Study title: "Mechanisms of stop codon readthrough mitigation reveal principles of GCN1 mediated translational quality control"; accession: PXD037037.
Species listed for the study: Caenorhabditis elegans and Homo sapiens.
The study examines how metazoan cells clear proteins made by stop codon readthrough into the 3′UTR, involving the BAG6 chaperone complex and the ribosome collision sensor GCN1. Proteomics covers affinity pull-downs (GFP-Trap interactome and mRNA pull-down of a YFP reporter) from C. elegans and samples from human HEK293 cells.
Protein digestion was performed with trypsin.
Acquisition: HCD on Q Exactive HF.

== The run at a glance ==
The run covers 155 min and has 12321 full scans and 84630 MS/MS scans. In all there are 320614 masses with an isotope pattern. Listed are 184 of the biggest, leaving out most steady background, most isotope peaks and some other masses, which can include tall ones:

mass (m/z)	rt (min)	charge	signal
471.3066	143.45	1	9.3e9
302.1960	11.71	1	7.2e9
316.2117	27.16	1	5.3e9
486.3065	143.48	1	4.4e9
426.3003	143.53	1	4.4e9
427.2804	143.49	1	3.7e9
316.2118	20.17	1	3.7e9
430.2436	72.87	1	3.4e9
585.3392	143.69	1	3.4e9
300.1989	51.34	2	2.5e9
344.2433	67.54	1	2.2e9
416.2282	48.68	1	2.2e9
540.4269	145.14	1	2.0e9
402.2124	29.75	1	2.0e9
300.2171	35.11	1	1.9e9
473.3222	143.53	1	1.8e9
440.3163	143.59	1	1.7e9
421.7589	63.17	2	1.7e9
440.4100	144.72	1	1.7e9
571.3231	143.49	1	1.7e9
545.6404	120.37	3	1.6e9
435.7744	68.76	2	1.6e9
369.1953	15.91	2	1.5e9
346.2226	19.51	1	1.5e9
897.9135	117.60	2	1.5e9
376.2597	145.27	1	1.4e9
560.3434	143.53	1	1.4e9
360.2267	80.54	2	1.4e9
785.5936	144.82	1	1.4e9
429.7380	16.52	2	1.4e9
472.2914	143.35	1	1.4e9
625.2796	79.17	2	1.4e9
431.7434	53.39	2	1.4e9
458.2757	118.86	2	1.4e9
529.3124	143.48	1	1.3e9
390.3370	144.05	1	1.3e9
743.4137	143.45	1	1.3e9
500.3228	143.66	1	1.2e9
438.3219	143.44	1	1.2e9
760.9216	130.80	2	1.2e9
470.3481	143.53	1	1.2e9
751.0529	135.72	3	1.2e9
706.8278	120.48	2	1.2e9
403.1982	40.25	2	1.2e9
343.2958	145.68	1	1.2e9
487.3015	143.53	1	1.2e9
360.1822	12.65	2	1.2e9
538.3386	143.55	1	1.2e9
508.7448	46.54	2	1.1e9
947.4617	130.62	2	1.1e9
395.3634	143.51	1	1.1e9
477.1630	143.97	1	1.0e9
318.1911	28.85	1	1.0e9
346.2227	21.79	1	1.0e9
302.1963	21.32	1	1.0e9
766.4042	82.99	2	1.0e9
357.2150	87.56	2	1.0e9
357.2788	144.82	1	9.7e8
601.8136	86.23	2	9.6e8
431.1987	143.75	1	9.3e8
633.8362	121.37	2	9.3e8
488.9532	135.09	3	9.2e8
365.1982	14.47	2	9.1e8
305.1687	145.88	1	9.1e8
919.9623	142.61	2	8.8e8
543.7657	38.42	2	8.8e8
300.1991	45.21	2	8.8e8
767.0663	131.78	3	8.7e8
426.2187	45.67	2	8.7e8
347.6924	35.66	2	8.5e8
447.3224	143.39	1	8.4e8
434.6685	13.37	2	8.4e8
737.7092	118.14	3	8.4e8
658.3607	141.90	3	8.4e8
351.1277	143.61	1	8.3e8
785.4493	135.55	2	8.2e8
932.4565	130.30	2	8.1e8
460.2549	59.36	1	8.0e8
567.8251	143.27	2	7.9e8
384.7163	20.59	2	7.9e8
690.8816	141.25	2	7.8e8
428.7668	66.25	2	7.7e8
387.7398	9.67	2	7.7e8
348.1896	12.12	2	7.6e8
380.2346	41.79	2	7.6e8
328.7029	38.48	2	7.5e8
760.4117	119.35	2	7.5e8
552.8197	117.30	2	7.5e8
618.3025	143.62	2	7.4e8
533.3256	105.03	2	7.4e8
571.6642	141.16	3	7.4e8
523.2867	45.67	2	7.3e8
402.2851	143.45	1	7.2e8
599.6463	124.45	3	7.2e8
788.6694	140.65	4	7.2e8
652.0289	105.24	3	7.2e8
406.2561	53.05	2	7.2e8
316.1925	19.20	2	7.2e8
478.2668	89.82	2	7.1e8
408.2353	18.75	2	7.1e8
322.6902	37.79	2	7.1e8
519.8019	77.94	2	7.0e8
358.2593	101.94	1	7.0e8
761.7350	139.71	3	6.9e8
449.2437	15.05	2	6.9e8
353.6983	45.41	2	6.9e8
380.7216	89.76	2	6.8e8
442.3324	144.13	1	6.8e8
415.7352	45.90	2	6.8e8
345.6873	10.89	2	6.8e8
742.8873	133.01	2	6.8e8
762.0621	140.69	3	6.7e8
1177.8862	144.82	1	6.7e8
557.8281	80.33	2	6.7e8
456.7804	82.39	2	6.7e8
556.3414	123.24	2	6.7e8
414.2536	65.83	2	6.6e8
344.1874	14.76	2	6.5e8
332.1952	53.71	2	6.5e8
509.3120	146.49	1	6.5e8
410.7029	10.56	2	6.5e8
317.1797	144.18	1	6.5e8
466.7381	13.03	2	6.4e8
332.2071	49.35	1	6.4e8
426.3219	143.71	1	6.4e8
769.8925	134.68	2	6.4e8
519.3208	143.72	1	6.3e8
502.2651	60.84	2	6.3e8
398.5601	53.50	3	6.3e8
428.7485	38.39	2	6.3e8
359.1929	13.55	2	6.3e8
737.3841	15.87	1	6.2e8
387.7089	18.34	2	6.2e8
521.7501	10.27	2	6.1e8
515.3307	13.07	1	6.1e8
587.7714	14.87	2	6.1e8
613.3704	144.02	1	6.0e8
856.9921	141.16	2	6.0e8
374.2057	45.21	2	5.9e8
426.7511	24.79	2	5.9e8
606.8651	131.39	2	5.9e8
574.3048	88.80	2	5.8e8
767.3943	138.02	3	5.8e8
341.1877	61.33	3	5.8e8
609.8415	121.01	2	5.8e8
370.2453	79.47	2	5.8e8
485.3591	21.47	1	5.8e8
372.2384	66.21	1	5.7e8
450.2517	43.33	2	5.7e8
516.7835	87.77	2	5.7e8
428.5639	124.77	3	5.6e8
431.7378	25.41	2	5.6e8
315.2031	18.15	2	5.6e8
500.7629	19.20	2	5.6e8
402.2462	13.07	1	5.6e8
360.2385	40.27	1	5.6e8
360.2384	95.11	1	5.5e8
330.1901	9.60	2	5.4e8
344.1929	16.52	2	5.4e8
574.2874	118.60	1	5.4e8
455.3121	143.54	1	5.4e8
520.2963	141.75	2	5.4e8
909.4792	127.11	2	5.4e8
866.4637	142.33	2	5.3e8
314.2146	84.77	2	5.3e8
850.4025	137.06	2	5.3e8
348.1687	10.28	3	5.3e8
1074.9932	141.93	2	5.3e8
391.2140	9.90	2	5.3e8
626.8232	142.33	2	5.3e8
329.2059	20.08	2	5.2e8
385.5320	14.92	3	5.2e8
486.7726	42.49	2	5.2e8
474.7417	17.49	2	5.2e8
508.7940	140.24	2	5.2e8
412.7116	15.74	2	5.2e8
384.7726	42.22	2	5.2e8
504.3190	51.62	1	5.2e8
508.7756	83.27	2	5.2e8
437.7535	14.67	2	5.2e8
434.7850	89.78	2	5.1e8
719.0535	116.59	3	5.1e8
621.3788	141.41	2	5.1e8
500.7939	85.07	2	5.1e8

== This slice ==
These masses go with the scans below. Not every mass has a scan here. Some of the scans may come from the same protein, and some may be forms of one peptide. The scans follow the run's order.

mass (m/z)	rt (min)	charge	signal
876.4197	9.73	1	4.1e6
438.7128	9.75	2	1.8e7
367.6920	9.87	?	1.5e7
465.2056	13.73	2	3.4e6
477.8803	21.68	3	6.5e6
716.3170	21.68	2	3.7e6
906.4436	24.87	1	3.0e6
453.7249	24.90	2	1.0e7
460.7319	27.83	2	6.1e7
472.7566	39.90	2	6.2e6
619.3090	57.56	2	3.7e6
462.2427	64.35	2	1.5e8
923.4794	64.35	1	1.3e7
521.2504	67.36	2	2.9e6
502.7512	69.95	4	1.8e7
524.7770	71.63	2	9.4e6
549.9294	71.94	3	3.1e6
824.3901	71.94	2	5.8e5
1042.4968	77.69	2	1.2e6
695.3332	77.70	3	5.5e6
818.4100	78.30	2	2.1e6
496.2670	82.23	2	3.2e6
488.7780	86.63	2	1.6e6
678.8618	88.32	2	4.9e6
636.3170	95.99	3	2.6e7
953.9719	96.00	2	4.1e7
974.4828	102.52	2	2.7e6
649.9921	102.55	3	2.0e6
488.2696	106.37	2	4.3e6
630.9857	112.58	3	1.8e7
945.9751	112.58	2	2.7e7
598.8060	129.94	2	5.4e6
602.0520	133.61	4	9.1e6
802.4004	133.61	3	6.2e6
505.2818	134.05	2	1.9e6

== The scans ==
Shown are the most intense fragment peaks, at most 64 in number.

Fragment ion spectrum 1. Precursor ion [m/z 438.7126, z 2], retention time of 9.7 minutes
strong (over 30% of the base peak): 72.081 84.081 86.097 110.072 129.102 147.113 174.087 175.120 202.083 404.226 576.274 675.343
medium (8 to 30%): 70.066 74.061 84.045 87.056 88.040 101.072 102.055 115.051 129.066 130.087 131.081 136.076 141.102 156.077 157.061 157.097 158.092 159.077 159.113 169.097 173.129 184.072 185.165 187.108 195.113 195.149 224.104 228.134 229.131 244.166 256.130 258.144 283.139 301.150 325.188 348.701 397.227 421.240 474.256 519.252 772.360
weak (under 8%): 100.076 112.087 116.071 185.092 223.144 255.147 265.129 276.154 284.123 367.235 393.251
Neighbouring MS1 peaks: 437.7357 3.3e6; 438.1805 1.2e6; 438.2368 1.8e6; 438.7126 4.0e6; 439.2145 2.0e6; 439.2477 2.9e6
Suggested sequence: NSVGDSAAR 99%
Source protein: Neuroglian (sax-7, Q53U87)
Ions assigned: V immonium (72.08), a1 (87.06), D immonium (88.04), R-NH3 immonium (112.09), int. VG-CO (129.10), int. SA-CO (131.08), int. VG (157.10), y1-NH3 (158.09), int. SA (159.08), int. SV-CO (159.11), int. SV-H2O (169.10), a2 (174.09), y1 (175.12), b2-H2O (184.07), int. SV (187.11), b2 (202.08), y2-NH3 (229.13), b3-H2O (283.14), b3-NH3 (284.12), b3 (301.15), y4 (404.23), y5 (519.25), y6 (576.27), y7 (675.34)

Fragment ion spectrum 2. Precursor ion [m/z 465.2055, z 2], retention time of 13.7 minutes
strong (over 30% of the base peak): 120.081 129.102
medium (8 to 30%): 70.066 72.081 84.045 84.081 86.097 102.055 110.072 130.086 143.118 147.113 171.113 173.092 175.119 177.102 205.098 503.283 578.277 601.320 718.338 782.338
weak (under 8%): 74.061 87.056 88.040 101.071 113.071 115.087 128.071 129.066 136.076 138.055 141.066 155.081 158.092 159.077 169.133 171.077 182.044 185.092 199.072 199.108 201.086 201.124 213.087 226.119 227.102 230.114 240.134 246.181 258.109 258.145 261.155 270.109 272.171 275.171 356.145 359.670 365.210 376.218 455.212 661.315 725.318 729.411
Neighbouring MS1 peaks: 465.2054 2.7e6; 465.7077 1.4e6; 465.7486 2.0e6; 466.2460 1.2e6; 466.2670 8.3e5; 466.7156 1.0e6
Suggested sequence: FGM(ox)SDTQK 99%
Source protein: Pre-mRNA-splicing factor 8 homolog (prp-8, P34369)
Ions assigned: T immonium (74.06), Q-NH3 immonium (84.05), K-NH3 immonium (84.08), D immonium (88.04), Q immonium (101.07), F immonium (120.08), y1-H2O (129.10), y1-NH3 (130.09), y1 (147.11), a2 (177.10), b2 (205.10), y2-NH3 (258.15), y2 (275.17), y3 (376.22), y5 (578.28), y6-CH4SO (661.32), y7-CH4SO (718.34), y6 (725.32), y7 (782.34)

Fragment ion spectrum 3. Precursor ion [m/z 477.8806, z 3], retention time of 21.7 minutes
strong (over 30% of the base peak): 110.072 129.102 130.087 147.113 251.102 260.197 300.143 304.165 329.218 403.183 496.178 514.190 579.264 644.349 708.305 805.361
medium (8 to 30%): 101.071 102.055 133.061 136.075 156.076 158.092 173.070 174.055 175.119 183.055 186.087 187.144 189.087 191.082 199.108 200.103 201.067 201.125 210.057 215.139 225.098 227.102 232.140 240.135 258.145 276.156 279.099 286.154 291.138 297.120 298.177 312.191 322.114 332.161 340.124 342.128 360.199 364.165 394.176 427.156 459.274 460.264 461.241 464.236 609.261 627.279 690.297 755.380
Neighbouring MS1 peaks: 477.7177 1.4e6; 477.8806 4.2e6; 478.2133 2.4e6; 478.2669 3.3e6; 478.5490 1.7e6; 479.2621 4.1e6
Suggested sequence: SDHSSLPEDSTEK 99%
Source protein: DNA-directed RNA polymerase RpoA/D/Rpb3-type domain-containing protein (rpb-3, Q93338)
Ions assigned: E immonium (102.06), H immonium (110.07), y1-H2O (129.10), y1-NH3 (130.09), y1 (147.11), y2-H2O (258.15), y2 (276.16), int. SLP (298.18), b3-H2O (322.11), b3 (340.12), int. PED (342.13), y7-H2O^2+ (394.18), y7^2+ (403.18), b4 (427.16), y4 (464.24), b5-H2O (496.18), b5 (514.19), y5 (579.26), b6-H2O (609.26), b6 (627.28), y6-H2O (690.30), y6 (708.31), y7 (805.36)

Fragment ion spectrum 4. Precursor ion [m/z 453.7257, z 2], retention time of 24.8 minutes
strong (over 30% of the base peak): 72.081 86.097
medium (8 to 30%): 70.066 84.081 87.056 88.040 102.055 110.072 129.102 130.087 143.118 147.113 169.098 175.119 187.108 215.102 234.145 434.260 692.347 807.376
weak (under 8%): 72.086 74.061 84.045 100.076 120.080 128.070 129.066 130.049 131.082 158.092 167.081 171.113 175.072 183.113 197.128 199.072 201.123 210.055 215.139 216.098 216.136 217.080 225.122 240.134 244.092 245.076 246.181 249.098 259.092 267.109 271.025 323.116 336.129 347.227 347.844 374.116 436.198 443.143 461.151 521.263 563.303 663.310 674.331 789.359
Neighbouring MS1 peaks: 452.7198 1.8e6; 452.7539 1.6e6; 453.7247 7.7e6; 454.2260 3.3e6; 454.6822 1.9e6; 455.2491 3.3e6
Suggested sequence: VDEESLSK 99%
Source protein: Pre-mRNA-splicing factor 8 homolog (prp-8, P34369)
Ions assigned: V immonium (72.08), E-H2O immonium (84.05), K-NH3 immonium (84.08), L/I immonium (86.10), D immonium (88.04), E immonium (102.06), y1-H2O (129.10), y1-NH3 (130.09), y1 (147.11), int. SL-H2O (183.11), a2 (187.11), int. ES-H2O (199.07), int. SL (201.12), b2 (215.10), y2-H2O (216.14), int. ES (217.08), y2 (234.15), int. DE (245.08), int. EE (259.09), y3 (347.23), int. DEE (374.12), y4 (434.26), int. DEES (461.15), y5 (563.30), y6-H2O (674.33), y6 (692.35), y7-H2O (789.36), y7 (807.38)

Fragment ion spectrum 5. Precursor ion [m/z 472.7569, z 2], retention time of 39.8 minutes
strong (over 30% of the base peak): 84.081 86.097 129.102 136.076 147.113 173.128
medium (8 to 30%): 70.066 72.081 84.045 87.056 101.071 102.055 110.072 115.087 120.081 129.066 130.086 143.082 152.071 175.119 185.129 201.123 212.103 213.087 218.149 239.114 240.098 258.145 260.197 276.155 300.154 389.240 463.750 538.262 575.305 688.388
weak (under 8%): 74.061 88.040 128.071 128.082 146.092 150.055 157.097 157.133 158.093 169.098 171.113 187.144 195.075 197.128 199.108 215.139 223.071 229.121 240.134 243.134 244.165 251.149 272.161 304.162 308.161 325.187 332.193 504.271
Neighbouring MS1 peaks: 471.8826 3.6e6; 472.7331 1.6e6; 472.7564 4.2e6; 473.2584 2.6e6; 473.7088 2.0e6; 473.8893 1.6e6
Suggested sequence: QQIADIEK 99%
Source protein: Pre-mRNA-splicing factor 8 homolog (prp-8, P34369)
Ions assigned: E-H2O immonium (84.05), K-NH3 immonium (84.08), L/I immonium (86.10), D immonium (88.04), a1 (101.07), E immonium (102.06), y1-H2O (129.10), y1-NH3 (130.09), y1 (147.11), b2-H2O (239.11), b2-NH3 (240.10), y2-H2O (258.15), y2 (276.16), int. IAD (300.15), y3 (389.24), precursor-H2O^2+ (463.75), y4 (504.27), b5-H2O (538.26), y5 (575.31), y6 (688.39)

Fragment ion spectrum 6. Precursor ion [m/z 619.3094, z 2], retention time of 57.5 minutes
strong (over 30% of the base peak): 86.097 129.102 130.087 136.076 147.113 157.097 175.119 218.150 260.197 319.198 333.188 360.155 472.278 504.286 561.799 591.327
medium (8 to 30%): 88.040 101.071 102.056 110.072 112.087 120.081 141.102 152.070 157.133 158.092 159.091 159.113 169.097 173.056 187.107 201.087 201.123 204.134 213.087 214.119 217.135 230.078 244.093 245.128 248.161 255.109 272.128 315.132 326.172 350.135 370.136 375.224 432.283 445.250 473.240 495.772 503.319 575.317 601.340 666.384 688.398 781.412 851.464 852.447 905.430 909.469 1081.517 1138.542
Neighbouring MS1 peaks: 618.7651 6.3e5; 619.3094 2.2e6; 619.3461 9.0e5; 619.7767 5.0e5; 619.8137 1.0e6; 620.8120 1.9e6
Suggested sequence: DDRYLIEGTR 90%
Source protein: Neuroglian (sax-7, Q53U87)
Ions assigned: L/I immonium (86.10), a1 (88.04), E immonium (102.06), R-NH3 immonium (112.09), Y immonium (136.08), y1-NH3 (158.09), y1 (175.12), y3 (333.19), b3-NH3 (370.14), y8-NH3^2+ (495.77), y8^2+ (504.29), y9^2+ (561.80), y5 (575.32), y6 (688.40), y7 (851.46), b7 (905.43)

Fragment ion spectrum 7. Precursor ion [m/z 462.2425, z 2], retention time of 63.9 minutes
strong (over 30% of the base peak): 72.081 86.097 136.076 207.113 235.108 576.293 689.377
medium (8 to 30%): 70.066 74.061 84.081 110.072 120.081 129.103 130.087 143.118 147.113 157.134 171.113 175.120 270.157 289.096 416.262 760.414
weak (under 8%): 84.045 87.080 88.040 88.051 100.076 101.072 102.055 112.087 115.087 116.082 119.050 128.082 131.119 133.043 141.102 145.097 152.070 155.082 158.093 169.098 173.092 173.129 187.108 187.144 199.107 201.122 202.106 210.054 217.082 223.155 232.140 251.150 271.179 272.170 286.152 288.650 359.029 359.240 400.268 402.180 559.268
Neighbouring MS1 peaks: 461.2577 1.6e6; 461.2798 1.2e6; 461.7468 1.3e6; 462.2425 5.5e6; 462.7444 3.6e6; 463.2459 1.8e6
Suggested sequence: YAIC(cam)GAIR 99%
Source protein: Small ribosomal subunit protein eS21 (rps-21, P49197) (or a close relative)
Ions assigned: L/I immonium (86.10), R-NH3 immonium (112.09), C(cam) immonium (133.04), Y immonium (136.08), y1-NH3 (158.09), y1 (175.12), a2 (207.11), b2 (235.11), y2-NH3 (271.18), y5^2+ (288.65), int. C(cam)GA (289.10), y3 (359.24), int. AIC(cam)G (402.18), y4 (416.26), y5-NH3 (559.27), y5 (576.29), y6 (689.38), y7 (760.41)

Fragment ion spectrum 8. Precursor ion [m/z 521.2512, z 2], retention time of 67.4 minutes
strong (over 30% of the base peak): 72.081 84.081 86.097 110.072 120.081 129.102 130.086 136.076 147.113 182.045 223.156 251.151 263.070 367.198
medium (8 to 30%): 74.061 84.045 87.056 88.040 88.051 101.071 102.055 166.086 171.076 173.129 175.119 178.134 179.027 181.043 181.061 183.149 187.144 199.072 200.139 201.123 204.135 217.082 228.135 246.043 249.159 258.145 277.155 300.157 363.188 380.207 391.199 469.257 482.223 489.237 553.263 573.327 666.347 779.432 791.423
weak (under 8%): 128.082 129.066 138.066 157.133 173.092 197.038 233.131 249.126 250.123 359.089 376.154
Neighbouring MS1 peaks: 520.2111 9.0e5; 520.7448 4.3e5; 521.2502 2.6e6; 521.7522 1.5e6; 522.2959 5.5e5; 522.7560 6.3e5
Suggested sequence: DM(ox)ILADYGK 99%
Source protein: Pre-mRNA-splicing factor 8 homolog (prp-8, P34369)
Ions assigned: K-NH3 immonium (84.08), L/I immonium (86.10), a1 (88.04), y1-H2O (129.10), y1-NH3 (130.09), Y immonium (136.08), y1 (147.11), b2-CH4SO (199.07), y2 (204.14), b2 (263.07), int. LAD (300.16), y3 (367.20), b3 (376.15), y4 (482.22), b4 (489.24), y5 (553.26), y6 (666.35), y7 (779.43)

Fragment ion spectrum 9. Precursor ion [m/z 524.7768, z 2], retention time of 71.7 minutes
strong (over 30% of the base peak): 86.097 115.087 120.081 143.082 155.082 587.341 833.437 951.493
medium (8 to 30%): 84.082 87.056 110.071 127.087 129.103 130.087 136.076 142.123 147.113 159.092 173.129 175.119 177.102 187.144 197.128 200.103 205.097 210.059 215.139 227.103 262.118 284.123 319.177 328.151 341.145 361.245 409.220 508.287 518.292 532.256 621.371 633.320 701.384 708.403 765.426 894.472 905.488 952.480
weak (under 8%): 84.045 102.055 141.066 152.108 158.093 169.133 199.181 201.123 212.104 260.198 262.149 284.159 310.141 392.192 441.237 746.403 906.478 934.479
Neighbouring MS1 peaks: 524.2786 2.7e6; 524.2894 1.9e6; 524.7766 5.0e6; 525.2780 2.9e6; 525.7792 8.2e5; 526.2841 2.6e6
Suggested sequence: PGEGSLVFSR 99%
Source protein: Neuroglian (sax-7, Q53U87)
Ions assigned: E-H2O immonium (84.05), L/I immonium (86.10), E immonium (102.06), F immonium (120.08), a2 (127.09), b2 (155.08), y1-NH3 (158.09), y1 (175.12), y2 (262.15), b3 (284.12), b4 (341.15), y3-NH3 (392.19), y3 (409.22), y4 (508.29), y5 (621.37), y6 (708.40), y7 (765.43), y8 (894.47), y9 (951.49)

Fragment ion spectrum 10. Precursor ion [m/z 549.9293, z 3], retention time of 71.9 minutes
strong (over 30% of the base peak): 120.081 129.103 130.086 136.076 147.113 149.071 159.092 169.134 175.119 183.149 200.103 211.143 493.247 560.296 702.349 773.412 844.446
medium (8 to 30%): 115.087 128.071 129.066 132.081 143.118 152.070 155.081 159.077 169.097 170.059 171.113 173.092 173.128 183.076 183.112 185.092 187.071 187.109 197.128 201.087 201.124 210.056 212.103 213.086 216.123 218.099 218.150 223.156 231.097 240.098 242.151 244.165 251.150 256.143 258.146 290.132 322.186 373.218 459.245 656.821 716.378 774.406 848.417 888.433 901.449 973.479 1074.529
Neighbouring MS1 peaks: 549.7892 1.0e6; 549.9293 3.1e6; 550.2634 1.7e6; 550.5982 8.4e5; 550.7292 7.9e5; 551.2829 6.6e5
Suggested sequence: WMQQTEAGGVTHFR 99%
Source protein: Pre-mRNA-splicing factor 8 homolog (prp-8, P34369)
Ions assigned: F immonium (120.08), W immonium (159.09), y1 (175.12), int. GVT (258.15), a2 (290.13), y2 (322.19), y3 (459.25), y4 (560.30), y12-H2O^2+ (656.82), y6 (716.38), y7 (773.41), y8 (844.45), y9 (973.48), y10 (1074.53)

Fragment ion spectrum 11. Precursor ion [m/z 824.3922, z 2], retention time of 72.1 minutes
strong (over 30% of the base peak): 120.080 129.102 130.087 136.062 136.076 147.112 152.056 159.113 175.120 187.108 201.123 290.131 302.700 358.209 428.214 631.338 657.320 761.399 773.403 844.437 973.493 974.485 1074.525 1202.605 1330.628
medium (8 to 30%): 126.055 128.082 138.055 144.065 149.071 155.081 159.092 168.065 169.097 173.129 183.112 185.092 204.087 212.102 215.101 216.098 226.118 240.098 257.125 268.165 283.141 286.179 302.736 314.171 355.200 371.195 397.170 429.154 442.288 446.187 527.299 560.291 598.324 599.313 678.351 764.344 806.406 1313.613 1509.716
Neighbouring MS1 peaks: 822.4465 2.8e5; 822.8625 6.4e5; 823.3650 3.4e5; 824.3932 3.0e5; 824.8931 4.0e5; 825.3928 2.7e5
The same neutral mass as scan 10, at another charge and at about the same time. Shared peaks include that scan's y1, y4, y7, y8, y9 and y10.
Suggested sequence: WMQQTEAGGVTHFR 99%
Source protein: Pre-mRNA-splicing factor 8 homolog (prp-8, P34369)
Ions assigned: F immonium (120.08), W immonium (159.09), y1 (175.12), a2 (290.13), b3-NH3 (429.15), b3 (446.19), y4 (560.29), y12-NH3^2+ (657.32), y7 (773.40), y8 (844.44), y9 (973.49), y10 (1074.53), y11 (1202.61), y12-NH3 (1313.61), y12 (1330.63)

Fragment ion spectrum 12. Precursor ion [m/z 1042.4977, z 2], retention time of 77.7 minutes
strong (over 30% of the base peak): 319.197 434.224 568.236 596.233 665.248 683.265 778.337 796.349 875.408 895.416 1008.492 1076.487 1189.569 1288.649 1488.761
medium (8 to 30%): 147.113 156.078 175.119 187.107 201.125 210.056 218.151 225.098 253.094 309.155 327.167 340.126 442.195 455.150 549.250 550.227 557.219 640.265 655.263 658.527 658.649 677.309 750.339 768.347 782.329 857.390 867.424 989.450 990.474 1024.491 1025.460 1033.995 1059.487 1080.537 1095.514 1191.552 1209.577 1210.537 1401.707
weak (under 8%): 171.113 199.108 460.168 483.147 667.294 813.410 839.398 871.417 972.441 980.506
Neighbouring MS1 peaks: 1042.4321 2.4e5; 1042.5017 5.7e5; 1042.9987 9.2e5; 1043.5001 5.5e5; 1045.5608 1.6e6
Suggested sequence: IDDDHSLVISNPTQDDTAK 99%
Source protein: Neuroglian (sax-7, Q53U87)
Ions assigned: y1 (147.11), int. PT-CO (171.11), int. PT (199.11), a2 (201.13), y2 (218.15), int. HS (225.10), int. DH (253.09), int. PTQ-H2O (309.16), y3 (319.20), int. PTQ (327.17), int. DHS (340.13), y4 (434.22), int. PTQD (442.20), int. DDHS (455.15), int. TQDD (460.17), int. DDDH (483.15), y5 (549.25), int. PTQDD (557.22), a5 (568.24), b5 (596.23), a6 (655.26), b6-H2O (665.25), y6 (677.31), b6 (683.27), a7 (768.35), b7-H2O (778.34), b7 (796.35), y15^2+ (813.41), y8-H2O (857.39), a8 (867.42), y8 (875.41), b8 (895.42), y9-NH3 (972.44), a9 (980.51), y9 (989.45), b9-H2O (990.47), b9 (1008.49), precursor-NH3^2+ (1034.00), y10 (1076.49), b10 (1095.51), y11 (1189.57), b11-H2O (1191.55), b11 (1209.58), y12 (1288.65), y13 (1401.71), y14 (1488.76)

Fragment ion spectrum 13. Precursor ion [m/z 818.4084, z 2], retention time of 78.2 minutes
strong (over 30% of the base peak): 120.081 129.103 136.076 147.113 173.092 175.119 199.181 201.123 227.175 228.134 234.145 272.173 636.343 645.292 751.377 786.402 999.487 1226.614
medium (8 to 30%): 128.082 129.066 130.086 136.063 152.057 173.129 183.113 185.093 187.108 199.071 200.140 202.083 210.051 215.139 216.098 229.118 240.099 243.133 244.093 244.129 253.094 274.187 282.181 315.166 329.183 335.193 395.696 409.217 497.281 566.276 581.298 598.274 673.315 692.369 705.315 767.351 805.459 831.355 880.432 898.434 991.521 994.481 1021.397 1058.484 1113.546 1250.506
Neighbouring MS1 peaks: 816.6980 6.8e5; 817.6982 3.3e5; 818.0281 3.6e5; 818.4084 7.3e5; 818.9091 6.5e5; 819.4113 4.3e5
Suggested sequence: LIVDHNIADYM(ox)TSK 99%
Source protein: Pre-mRNA-splicing factor 8 homolog (prp-8, P34369)
Ions assigned: y1-H2O (129.10), y1-NH3 (130.09), Y immonium (136.08), y1 (147.11), a2 (199.18), b2 (227.18), y2 (234.15), y3 (335.19), y10-CH4SO^2+ (566.28), y10^2+ (598.27), y5 (645.29), b6 (692.37), y12^2+ (705.32), precursor-CH4SO^2+ (786.40), b7 (805.46), y7 (831.36), b9 (991.52), y9-CH4SO (994.48), y9 (1058.48)

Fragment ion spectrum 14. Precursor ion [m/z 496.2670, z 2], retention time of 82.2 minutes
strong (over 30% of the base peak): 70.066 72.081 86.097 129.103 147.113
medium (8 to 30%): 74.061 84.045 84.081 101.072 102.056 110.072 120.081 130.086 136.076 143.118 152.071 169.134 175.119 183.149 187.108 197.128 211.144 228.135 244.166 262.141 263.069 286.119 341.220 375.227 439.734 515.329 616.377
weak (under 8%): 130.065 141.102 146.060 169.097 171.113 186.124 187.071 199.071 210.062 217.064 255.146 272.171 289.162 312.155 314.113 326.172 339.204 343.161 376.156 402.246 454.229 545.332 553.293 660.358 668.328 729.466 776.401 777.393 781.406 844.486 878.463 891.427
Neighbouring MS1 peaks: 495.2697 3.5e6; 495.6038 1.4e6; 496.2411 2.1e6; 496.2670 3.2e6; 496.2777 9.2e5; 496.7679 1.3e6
Suggested sequence: M(ox)DLTLLNR 99%
Source protein: Pre-mRNA-splicing factor 8 homolog (prp-8, P34369)
Ions assigned: T immonium (74.06), L/I immonium (86.10), y1 (175.12), b2-CH4SO (199.07), b2 (263.07), y2 (289.16), b3-CH4SO (312.16), int. LLN (341.22), b3 (376.16), y3 (402.25), y4 (515.33), y5 (616.38), y6 (729.47), y7 (844.49)

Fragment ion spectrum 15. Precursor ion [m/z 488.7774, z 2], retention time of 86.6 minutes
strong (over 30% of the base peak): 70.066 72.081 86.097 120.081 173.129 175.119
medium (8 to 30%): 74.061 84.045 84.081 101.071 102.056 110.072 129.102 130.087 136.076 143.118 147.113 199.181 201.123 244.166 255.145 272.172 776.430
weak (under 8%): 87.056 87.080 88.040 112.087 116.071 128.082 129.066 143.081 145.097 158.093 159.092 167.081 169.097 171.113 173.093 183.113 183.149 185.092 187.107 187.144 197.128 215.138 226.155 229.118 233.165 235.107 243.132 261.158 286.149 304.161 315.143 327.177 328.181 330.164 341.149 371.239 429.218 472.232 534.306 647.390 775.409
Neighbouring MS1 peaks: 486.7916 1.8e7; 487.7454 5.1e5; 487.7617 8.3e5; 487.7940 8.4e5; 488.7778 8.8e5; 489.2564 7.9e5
Suggested sequence: TVELYVPR 99%
Source protein: Small ribosomal subunit protein eS21 (rps-21, P49197)
Ions assigned: P immonium (70.07), V immonium (72.08), a1 (74.06), E-H2O immonium (84.05), L/I immonium (86.10), E immonium (102.06), R-NH3 immonium (112.09), Y immonium (136.08), y1-NH3 (158.09), a2 (173.13), y1 (175.12), b2-H2O (183.11), int. VP (197.13), b2 (201.12), int. EL-CO (215.14), int. VE (229.12), int. EL (243.13), y2-NH3 (255.15), y2 (272.17), b3 (330.16), y3 (371.24), y4 (534.31), y5 (647.39), y6 (776.43)

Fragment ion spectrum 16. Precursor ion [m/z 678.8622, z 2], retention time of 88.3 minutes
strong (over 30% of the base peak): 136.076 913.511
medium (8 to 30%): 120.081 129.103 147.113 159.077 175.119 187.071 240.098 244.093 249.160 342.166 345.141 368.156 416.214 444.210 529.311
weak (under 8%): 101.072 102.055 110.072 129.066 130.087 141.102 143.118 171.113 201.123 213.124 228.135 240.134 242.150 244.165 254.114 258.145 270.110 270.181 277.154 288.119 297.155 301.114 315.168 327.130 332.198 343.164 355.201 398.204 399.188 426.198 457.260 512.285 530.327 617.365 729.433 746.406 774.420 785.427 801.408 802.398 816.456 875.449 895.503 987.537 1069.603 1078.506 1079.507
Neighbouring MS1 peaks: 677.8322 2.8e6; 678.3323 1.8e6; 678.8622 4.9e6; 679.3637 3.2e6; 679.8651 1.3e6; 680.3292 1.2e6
Suggested sequence: TGEGVPSSIPSGLR 99%
Source protein: Neuroglian (sax-7, Q53U87)
Ions assigned: E immonium (102.06), int. GL-CO (143.12), b2 (159.08), int. GL (171.11), y1 (175.12), int. GE (187.07), int. SI (201.12), int. SGL-H2O (240.13), int. GEG (244.09), int. SGL (258.15), b3-H2O (270.11), b3 (288.12), b4-H2O (327.13), int. GEGV (343.16), b4 (345.14), int. IPSG (355.20), a5 (416.21), b5-H2O (426.20), b5 (444.21), y9^2+ (457.26), y5-NH3 (512.29), y5 (529.31), y7 (729.43), y8 (816.46), y9-H2O (895.50), y9 (913.51), y11 (1069.60)

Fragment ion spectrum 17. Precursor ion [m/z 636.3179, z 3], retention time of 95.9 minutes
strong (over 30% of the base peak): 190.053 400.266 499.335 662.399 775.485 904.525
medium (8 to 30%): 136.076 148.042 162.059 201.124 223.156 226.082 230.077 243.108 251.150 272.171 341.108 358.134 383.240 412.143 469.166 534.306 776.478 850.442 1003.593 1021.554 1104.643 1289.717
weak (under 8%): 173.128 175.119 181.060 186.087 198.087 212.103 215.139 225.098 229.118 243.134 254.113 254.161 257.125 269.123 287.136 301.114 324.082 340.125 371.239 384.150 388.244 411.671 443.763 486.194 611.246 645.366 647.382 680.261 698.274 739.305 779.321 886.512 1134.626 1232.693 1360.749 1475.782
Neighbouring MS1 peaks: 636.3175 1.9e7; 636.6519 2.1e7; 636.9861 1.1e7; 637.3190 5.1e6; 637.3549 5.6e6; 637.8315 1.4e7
Suggested sequence: (ac)-M(ox)QNDAGQTVELYVPRK 99%
Source protein: Small ribosomal subunit protein eS21 (rps-21, P49197)
Ions assigned: Y immonium (136.08), a1 (162.06), int. TV-CO (173.13), int. GQ (186.09), b1 (190.05), int. TV (201.12), int. EL-CO (215.14), int. VE (229.12), int. ND (230.08), int. QN (243.11), int. EL (243.13), b2-CH4SO (254.11), int. PR (254.16), int. AGQ (257.13), int. GQT-H2O (269.12), int. GQT (287.14), int. NDA (301.11), int. QND (358.13), y3-NH3 (383.24), y6^2+ (388.24), y3 (400.27), y7-H2O^2+ (443.76), y4 (499.34), b6-CH4SO (611.25), y11^2+ (645.37), y5 (662.40), b7-CH4SO (739.31), y6 (775.49), y15-H2O^2+ (850.44), y7-H2O (886.51), y7 (904.53), y8 (1003.59), y9 (1104.64), y10 (1232.69), y11 (1289.72), y12 (1360.75), y13 (1475.78)

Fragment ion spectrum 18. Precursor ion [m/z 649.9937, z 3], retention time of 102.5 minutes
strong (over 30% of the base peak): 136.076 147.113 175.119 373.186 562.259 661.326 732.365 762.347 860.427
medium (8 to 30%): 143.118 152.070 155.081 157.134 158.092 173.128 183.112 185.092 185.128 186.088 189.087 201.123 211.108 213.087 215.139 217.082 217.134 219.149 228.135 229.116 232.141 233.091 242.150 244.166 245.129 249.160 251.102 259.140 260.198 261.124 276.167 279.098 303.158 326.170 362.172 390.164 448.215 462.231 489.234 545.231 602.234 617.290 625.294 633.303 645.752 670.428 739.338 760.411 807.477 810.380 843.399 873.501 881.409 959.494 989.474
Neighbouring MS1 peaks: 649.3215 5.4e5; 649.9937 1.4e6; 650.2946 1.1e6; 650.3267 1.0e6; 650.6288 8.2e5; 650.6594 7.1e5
Suggested sequence: PFQPYEVQVQAVNSEGR 99%
Source protein: Neuroglian (sax-7, Q53U87)
Ions assigned: Y immonium (136.08), y1-NH3 (158.09), y1 (175.12), int. SE-CO (189.09), int. SE (217.08), a2 (217.13), int. VQ (228.14), y2 (232.14), b2 (245.13), int. PY (261.12), b3 (373.19), int. PYE (390.16), y4 (448.22), int. PYEV (489.23), y5-NH3 (545.23), y5 (562.26), int. PYEVQ (617.29), b5 (633.30), y6 (661.33), y7 (732.37), b6 (762.35), b7-H2O (843.40), y8 (860.43), y9 (959.49), b8 (989.47)

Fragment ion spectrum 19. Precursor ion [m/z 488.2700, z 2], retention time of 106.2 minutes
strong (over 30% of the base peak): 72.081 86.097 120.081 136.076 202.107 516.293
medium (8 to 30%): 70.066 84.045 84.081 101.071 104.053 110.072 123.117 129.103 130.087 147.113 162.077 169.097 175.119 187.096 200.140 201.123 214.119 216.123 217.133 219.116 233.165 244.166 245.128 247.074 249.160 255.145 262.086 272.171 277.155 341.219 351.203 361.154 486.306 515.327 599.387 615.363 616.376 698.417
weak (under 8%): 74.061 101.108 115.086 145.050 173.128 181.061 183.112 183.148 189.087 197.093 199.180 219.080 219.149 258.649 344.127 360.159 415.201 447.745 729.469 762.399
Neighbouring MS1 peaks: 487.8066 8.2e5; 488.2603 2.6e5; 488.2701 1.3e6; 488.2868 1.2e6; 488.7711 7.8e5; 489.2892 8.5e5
Relative to scan 14, this peptide measures about 15.99 Da lighter. Recurring here: that scan's y1, y4, y5 and y6. Shifted by that mass: scan 14's b2 to 247.07, b3 to 360.16.
Suggested sequence: MDLTLLNR 95%
Source protein: Pre-mRNA-splicing factor 8 homolog (prp-8, P34369)
Ions assigned: T immonium (74.06), L/I immonium (86.10), M immonium (104.05), y1 (175.12), a2 (219.08), b2 (247.07), b3 (360.16), y4 (515.33), y5 (616.38), y6 (729.47)

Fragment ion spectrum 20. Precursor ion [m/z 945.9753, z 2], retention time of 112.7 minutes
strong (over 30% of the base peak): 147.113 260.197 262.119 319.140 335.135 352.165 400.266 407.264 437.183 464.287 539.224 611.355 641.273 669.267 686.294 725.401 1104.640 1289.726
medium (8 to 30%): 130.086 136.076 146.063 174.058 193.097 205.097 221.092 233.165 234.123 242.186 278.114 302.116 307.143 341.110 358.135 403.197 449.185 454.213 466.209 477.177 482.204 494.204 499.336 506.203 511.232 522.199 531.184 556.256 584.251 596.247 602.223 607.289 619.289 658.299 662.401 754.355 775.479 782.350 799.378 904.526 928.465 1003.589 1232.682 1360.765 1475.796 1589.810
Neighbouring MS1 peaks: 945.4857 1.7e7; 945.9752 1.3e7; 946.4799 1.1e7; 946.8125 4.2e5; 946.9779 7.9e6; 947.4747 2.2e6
Compared with scan 17, the neutral mass is about 16.00 Da lighter. The peaks in common include scan 17's y6, y7, y8, y9, y10, y11, y12 and y13. Moved by the same mass: scan 17's b1 to 174.06.
Suggested sequence: (ac)-MQNDAGQTVELYVPRK 99%
Source protein: Small ribosomal subunit protein eS21 (rps-21, P49197)
Ions assigned: y1-NH3 (130.09), Y immonium (136.08), a1 (146.06), y1 (147.11), b1 (174.06), b2 (302.12), int. QND (358.14), y3 (400.27), y4 (499.34), b4 (531.18), b5 (602.22), y5 (662.40), y6 (775.48), y7 (904.53), y8 (1003.59), y9 (1104.64), y10 (1232.68), y11 (1289.73), y12 (1360.77), y13 (1475.80), y14 (1589.81)

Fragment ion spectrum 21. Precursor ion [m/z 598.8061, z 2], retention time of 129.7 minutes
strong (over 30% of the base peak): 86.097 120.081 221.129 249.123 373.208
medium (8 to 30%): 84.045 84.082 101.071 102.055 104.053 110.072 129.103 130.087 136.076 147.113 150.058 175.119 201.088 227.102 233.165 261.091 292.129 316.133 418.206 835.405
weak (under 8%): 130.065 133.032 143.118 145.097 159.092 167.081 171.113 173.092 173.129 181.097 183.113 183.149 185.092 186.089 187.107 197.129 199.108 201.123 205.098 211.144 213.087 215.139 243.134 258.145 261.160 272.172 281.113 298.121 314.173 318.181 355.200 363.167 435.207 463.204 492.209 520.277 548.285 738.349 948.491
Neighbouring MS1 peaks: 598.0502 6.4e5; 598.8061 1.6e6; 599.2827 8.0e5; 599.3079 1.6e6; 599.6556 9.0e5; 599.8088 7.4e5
Suggested sequence: TFLPSMFPEK 99%
Source protein: Neuroglian (sax-7, Q53U87)
Ions assigned: E-H2O immonium (84.05), K-NH3 immonium (84.08), L/I immonium (86.10), E immonium (102.06), M immonium (104.05), F immonium (120.08), y1-H2O (129.10), y1-NH3 (130.09), y1 (147.11), int. PS-H2O (167.08), int. LP-CO (183.15), int. PS (185.09), int. PE-CO (199.11), int. LP (211.14), a2 (221.13), int. PE (227.10), int. FL-CO (233.17), b2 (249.12), y2-H2O (258.15), int. FL (261.16), int. PSM-H2O (298.12), int. PSM (316.13), y3-H2O (355.20), y3 (373.21), y7^2+ (418.21), int. PSMF (463.20), y4 (520.28), y9^2+ (548.29), y6 (738.35), y7 (835.41), y8 (948.49)

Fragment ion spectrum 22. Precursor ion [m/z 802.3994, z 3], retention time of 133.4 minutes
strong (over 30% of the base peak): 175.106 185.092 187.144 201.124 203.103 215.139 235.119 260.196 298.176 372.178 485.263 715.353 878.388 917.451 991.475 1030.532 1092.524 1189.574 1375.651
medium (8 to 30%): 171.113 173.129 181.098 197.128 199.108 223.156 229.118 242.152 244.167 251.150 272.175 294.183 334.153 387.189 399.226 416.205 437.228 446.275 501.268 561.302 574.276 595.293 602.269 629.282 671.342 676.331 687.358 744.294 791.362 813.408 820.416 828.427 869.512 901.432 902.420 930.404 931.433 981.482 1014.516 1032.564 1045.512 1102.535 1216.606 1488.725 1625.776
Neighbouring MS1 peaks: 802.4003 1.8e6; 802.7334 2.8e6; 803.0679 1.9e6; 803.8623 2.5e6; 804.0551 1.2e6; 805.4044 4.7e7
Suggested sequence: TTITEPHHIWPTLSDDDWIK 99%
Source protein: Pre-mRNA-splicing factor 8 homolog (prp-8, P34369)
Ions assigned: int. PT-CO (171.11), int. LS-CO (173.13), a2 (175.11), int. PT-H2O (181.10), b2-H2O (185.09), int. TI-CO (187.14), int. TI-H2O (197.13), int. PT (199.11), int. LS (201.12), b2 (203.10), int. TI (215.14), int. HI-CO (223.16), int. PH (235.12), int. HI (251.15), y2 (260.20), b3-H2O (298.18), int. PHH (372.18), b4-H2O (399.23), int. HIW (437.23), y3 (446.28), int. PHHI (485.26), y4 (561.30), y10^2+ (595.29), int. PTLSDD (629.28), int. PHHIW (671.34), y5 (676.33), y6 (791.36), y13^2+ (813.41), y7 (878.39), b8 (917.45), y8 (991.48), b9 (1030.53), y17^2+ (1045.51), y9 (1092.52), y10 (1189.57), b10 (1216.61), y11 (1375.65), y12 (1488.73), y13 (1625.78)

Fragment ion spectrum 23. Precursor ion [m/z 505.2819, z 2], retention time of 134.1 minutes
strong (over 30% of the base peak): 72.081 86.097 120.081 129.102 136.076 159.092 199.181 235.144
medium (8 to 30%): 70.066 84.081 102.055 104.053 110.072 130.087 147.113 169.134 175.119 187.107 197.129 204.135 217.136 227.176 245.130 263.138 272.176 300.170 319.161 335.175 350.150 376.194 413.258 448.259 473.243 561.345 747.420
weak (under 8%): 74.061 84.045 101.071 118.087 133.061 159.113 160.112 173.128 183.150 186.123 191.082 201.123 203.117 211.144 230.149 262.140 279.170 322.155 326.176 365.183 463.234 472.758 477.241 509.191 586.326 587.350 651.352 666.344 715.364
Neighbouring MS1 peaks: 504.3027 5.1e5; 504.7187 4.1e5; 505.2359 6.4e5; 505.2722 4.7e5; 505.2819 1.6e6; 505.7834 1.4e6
Suggested sequence: VYWILMGK 99%
Source protein: Neuroglian (sax-7, Q53U87)
Ions assigned: V immonium (72.08), K-NH3 immonium (84.08), L/I immonium (86.10), M immonium (104.05), y1-H2O (129.10), y1-NH3 (130.09), Y immonium (136.08), y1 (147.11), W immonium (159.09), y2-H2O (186.12), y2-NH3 (187.11), int. IL-CO (199.18), y2 (204.14), int. IL (227.18), a2 (235.14), b2-H2O (245.13), b2 (263.14), int. WI-CO (272.18), int. WI (300.17), int. YW-CO (322.16), y3 (335.18), int. YW (350.15), int. WIL (413.26), y4 (448.26), int. YWI (463.23), y5 (561.35), y6 (747.42)

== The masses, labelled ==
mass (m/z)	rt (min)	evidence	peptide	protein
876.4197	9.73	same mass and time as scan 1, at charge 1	NSVGDSAAR	sax-7
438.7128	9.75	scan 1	NSVGDSAAR	sax-7
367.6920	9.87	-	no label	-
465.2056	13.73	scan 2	FGM(ox)SDTQK	prp-8
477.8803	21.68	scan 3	SDHSSLPEDSTEK	rpb-3
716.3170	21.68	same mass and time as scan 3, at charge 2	SDHSSLPEDSTEK	rpb-3
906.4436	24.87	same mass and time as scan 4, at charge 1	VDEESLSK	prp-8
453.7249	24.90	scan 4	VDEESLSK	prp-8
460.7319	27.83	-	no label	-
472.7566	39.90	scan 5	QQIADIEK	prp-8
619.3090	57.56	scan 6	DDRYLIEGTR	sax-7
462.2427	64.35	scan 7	YAIC(cam)GAIR	rps-21 (or a close relative)
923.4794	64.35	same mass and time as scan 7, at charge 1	YAIC(cam)GAIR	rps-21 (or a close relative)
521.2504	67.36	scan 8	DM(ox)ILADYGK	prp-8
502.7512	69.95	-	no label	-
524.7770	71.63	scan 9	PGEGSLVFSR	sax-7
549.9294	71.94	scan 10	WMQQTEAGGVTHFR	prp-8
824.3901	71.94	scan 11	WMQQTEAGGVTHFR	prp-8
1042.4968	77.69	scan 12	IDDDHSLVISNPTQDDTAK	sax-7
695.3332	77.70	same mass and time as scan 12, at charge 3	IDDDHSLVISNPTQDDTAK	sax-7
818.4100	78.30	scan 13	LIVDHNIADYM(ox)TSK	prp-8
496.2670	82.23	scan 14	M(ox)DLTLLNR	prp-8
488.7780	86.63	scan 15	TVELYVPR	rps-21
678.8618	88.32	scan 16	TGEGVPSSIPSGLR	sax-7
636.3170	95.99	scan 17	(ac)-M(ox)QNDAGQTVELYVPRK	rps-21
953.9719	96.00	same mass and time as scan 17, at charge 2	(ac)-M(ox)QNDAGQTVELYVPRK	rps-21
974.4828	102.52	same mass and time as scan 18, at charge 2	PFQPYEVQVQAVNSEGR	sax-7
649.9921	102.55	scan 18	PFQPYEVQVQAVNSEGR	sax-7
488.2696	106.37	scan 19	MDLTLLNR	prp-8
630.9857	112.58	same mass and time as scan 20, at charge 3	(ac)-MQNDAGQTVELYVPRK	rps-21
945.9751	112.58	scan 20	(ac)-MQNDAGQTVELYVPRK	rps-21
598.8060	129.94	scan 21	TFLPSMFPEK	sax-7
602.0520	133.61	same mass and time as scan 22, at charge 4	TTITEPHHIWPTLSDDDWIK	prp-8
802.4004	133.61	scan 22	TTITEPHHIWPTLSDDDWIK	prp-8
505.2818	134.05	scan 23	VYWILMGK	sax-7

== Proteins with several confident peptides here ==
- Scans 1, 6, 9, 12, 16, 18, 21 and 23: 8 peptides of Neuroglian (sax-7, Q53U87). These scans cover residues 85-94, 99-108, 174-181, 392-401, 593-611, 731-739, 829-845 and 857-870 of its 1331 residues.
- Scans 2, 4, 5, 8, 10, 11, 13, 14, 19 and 22: 8 peptides of Pre-mRNA-splicing factor 8 homolog (prp-8, P34369). These scans cover residues 41-48, 980-987, 991-1004, 1224-1231, 1334-1347, 1952-1971, 1978-1986 and 2017-2024 of its 2329 residues.
- Scans 7, 15, 17 and 20: 3 peptides of Small ribosomal subunit protein eS21 (rps-21, P49197). These scans cover residues 1-16 and 54-61 of its 88 residues. 1 of the peptides could also come from a close relative.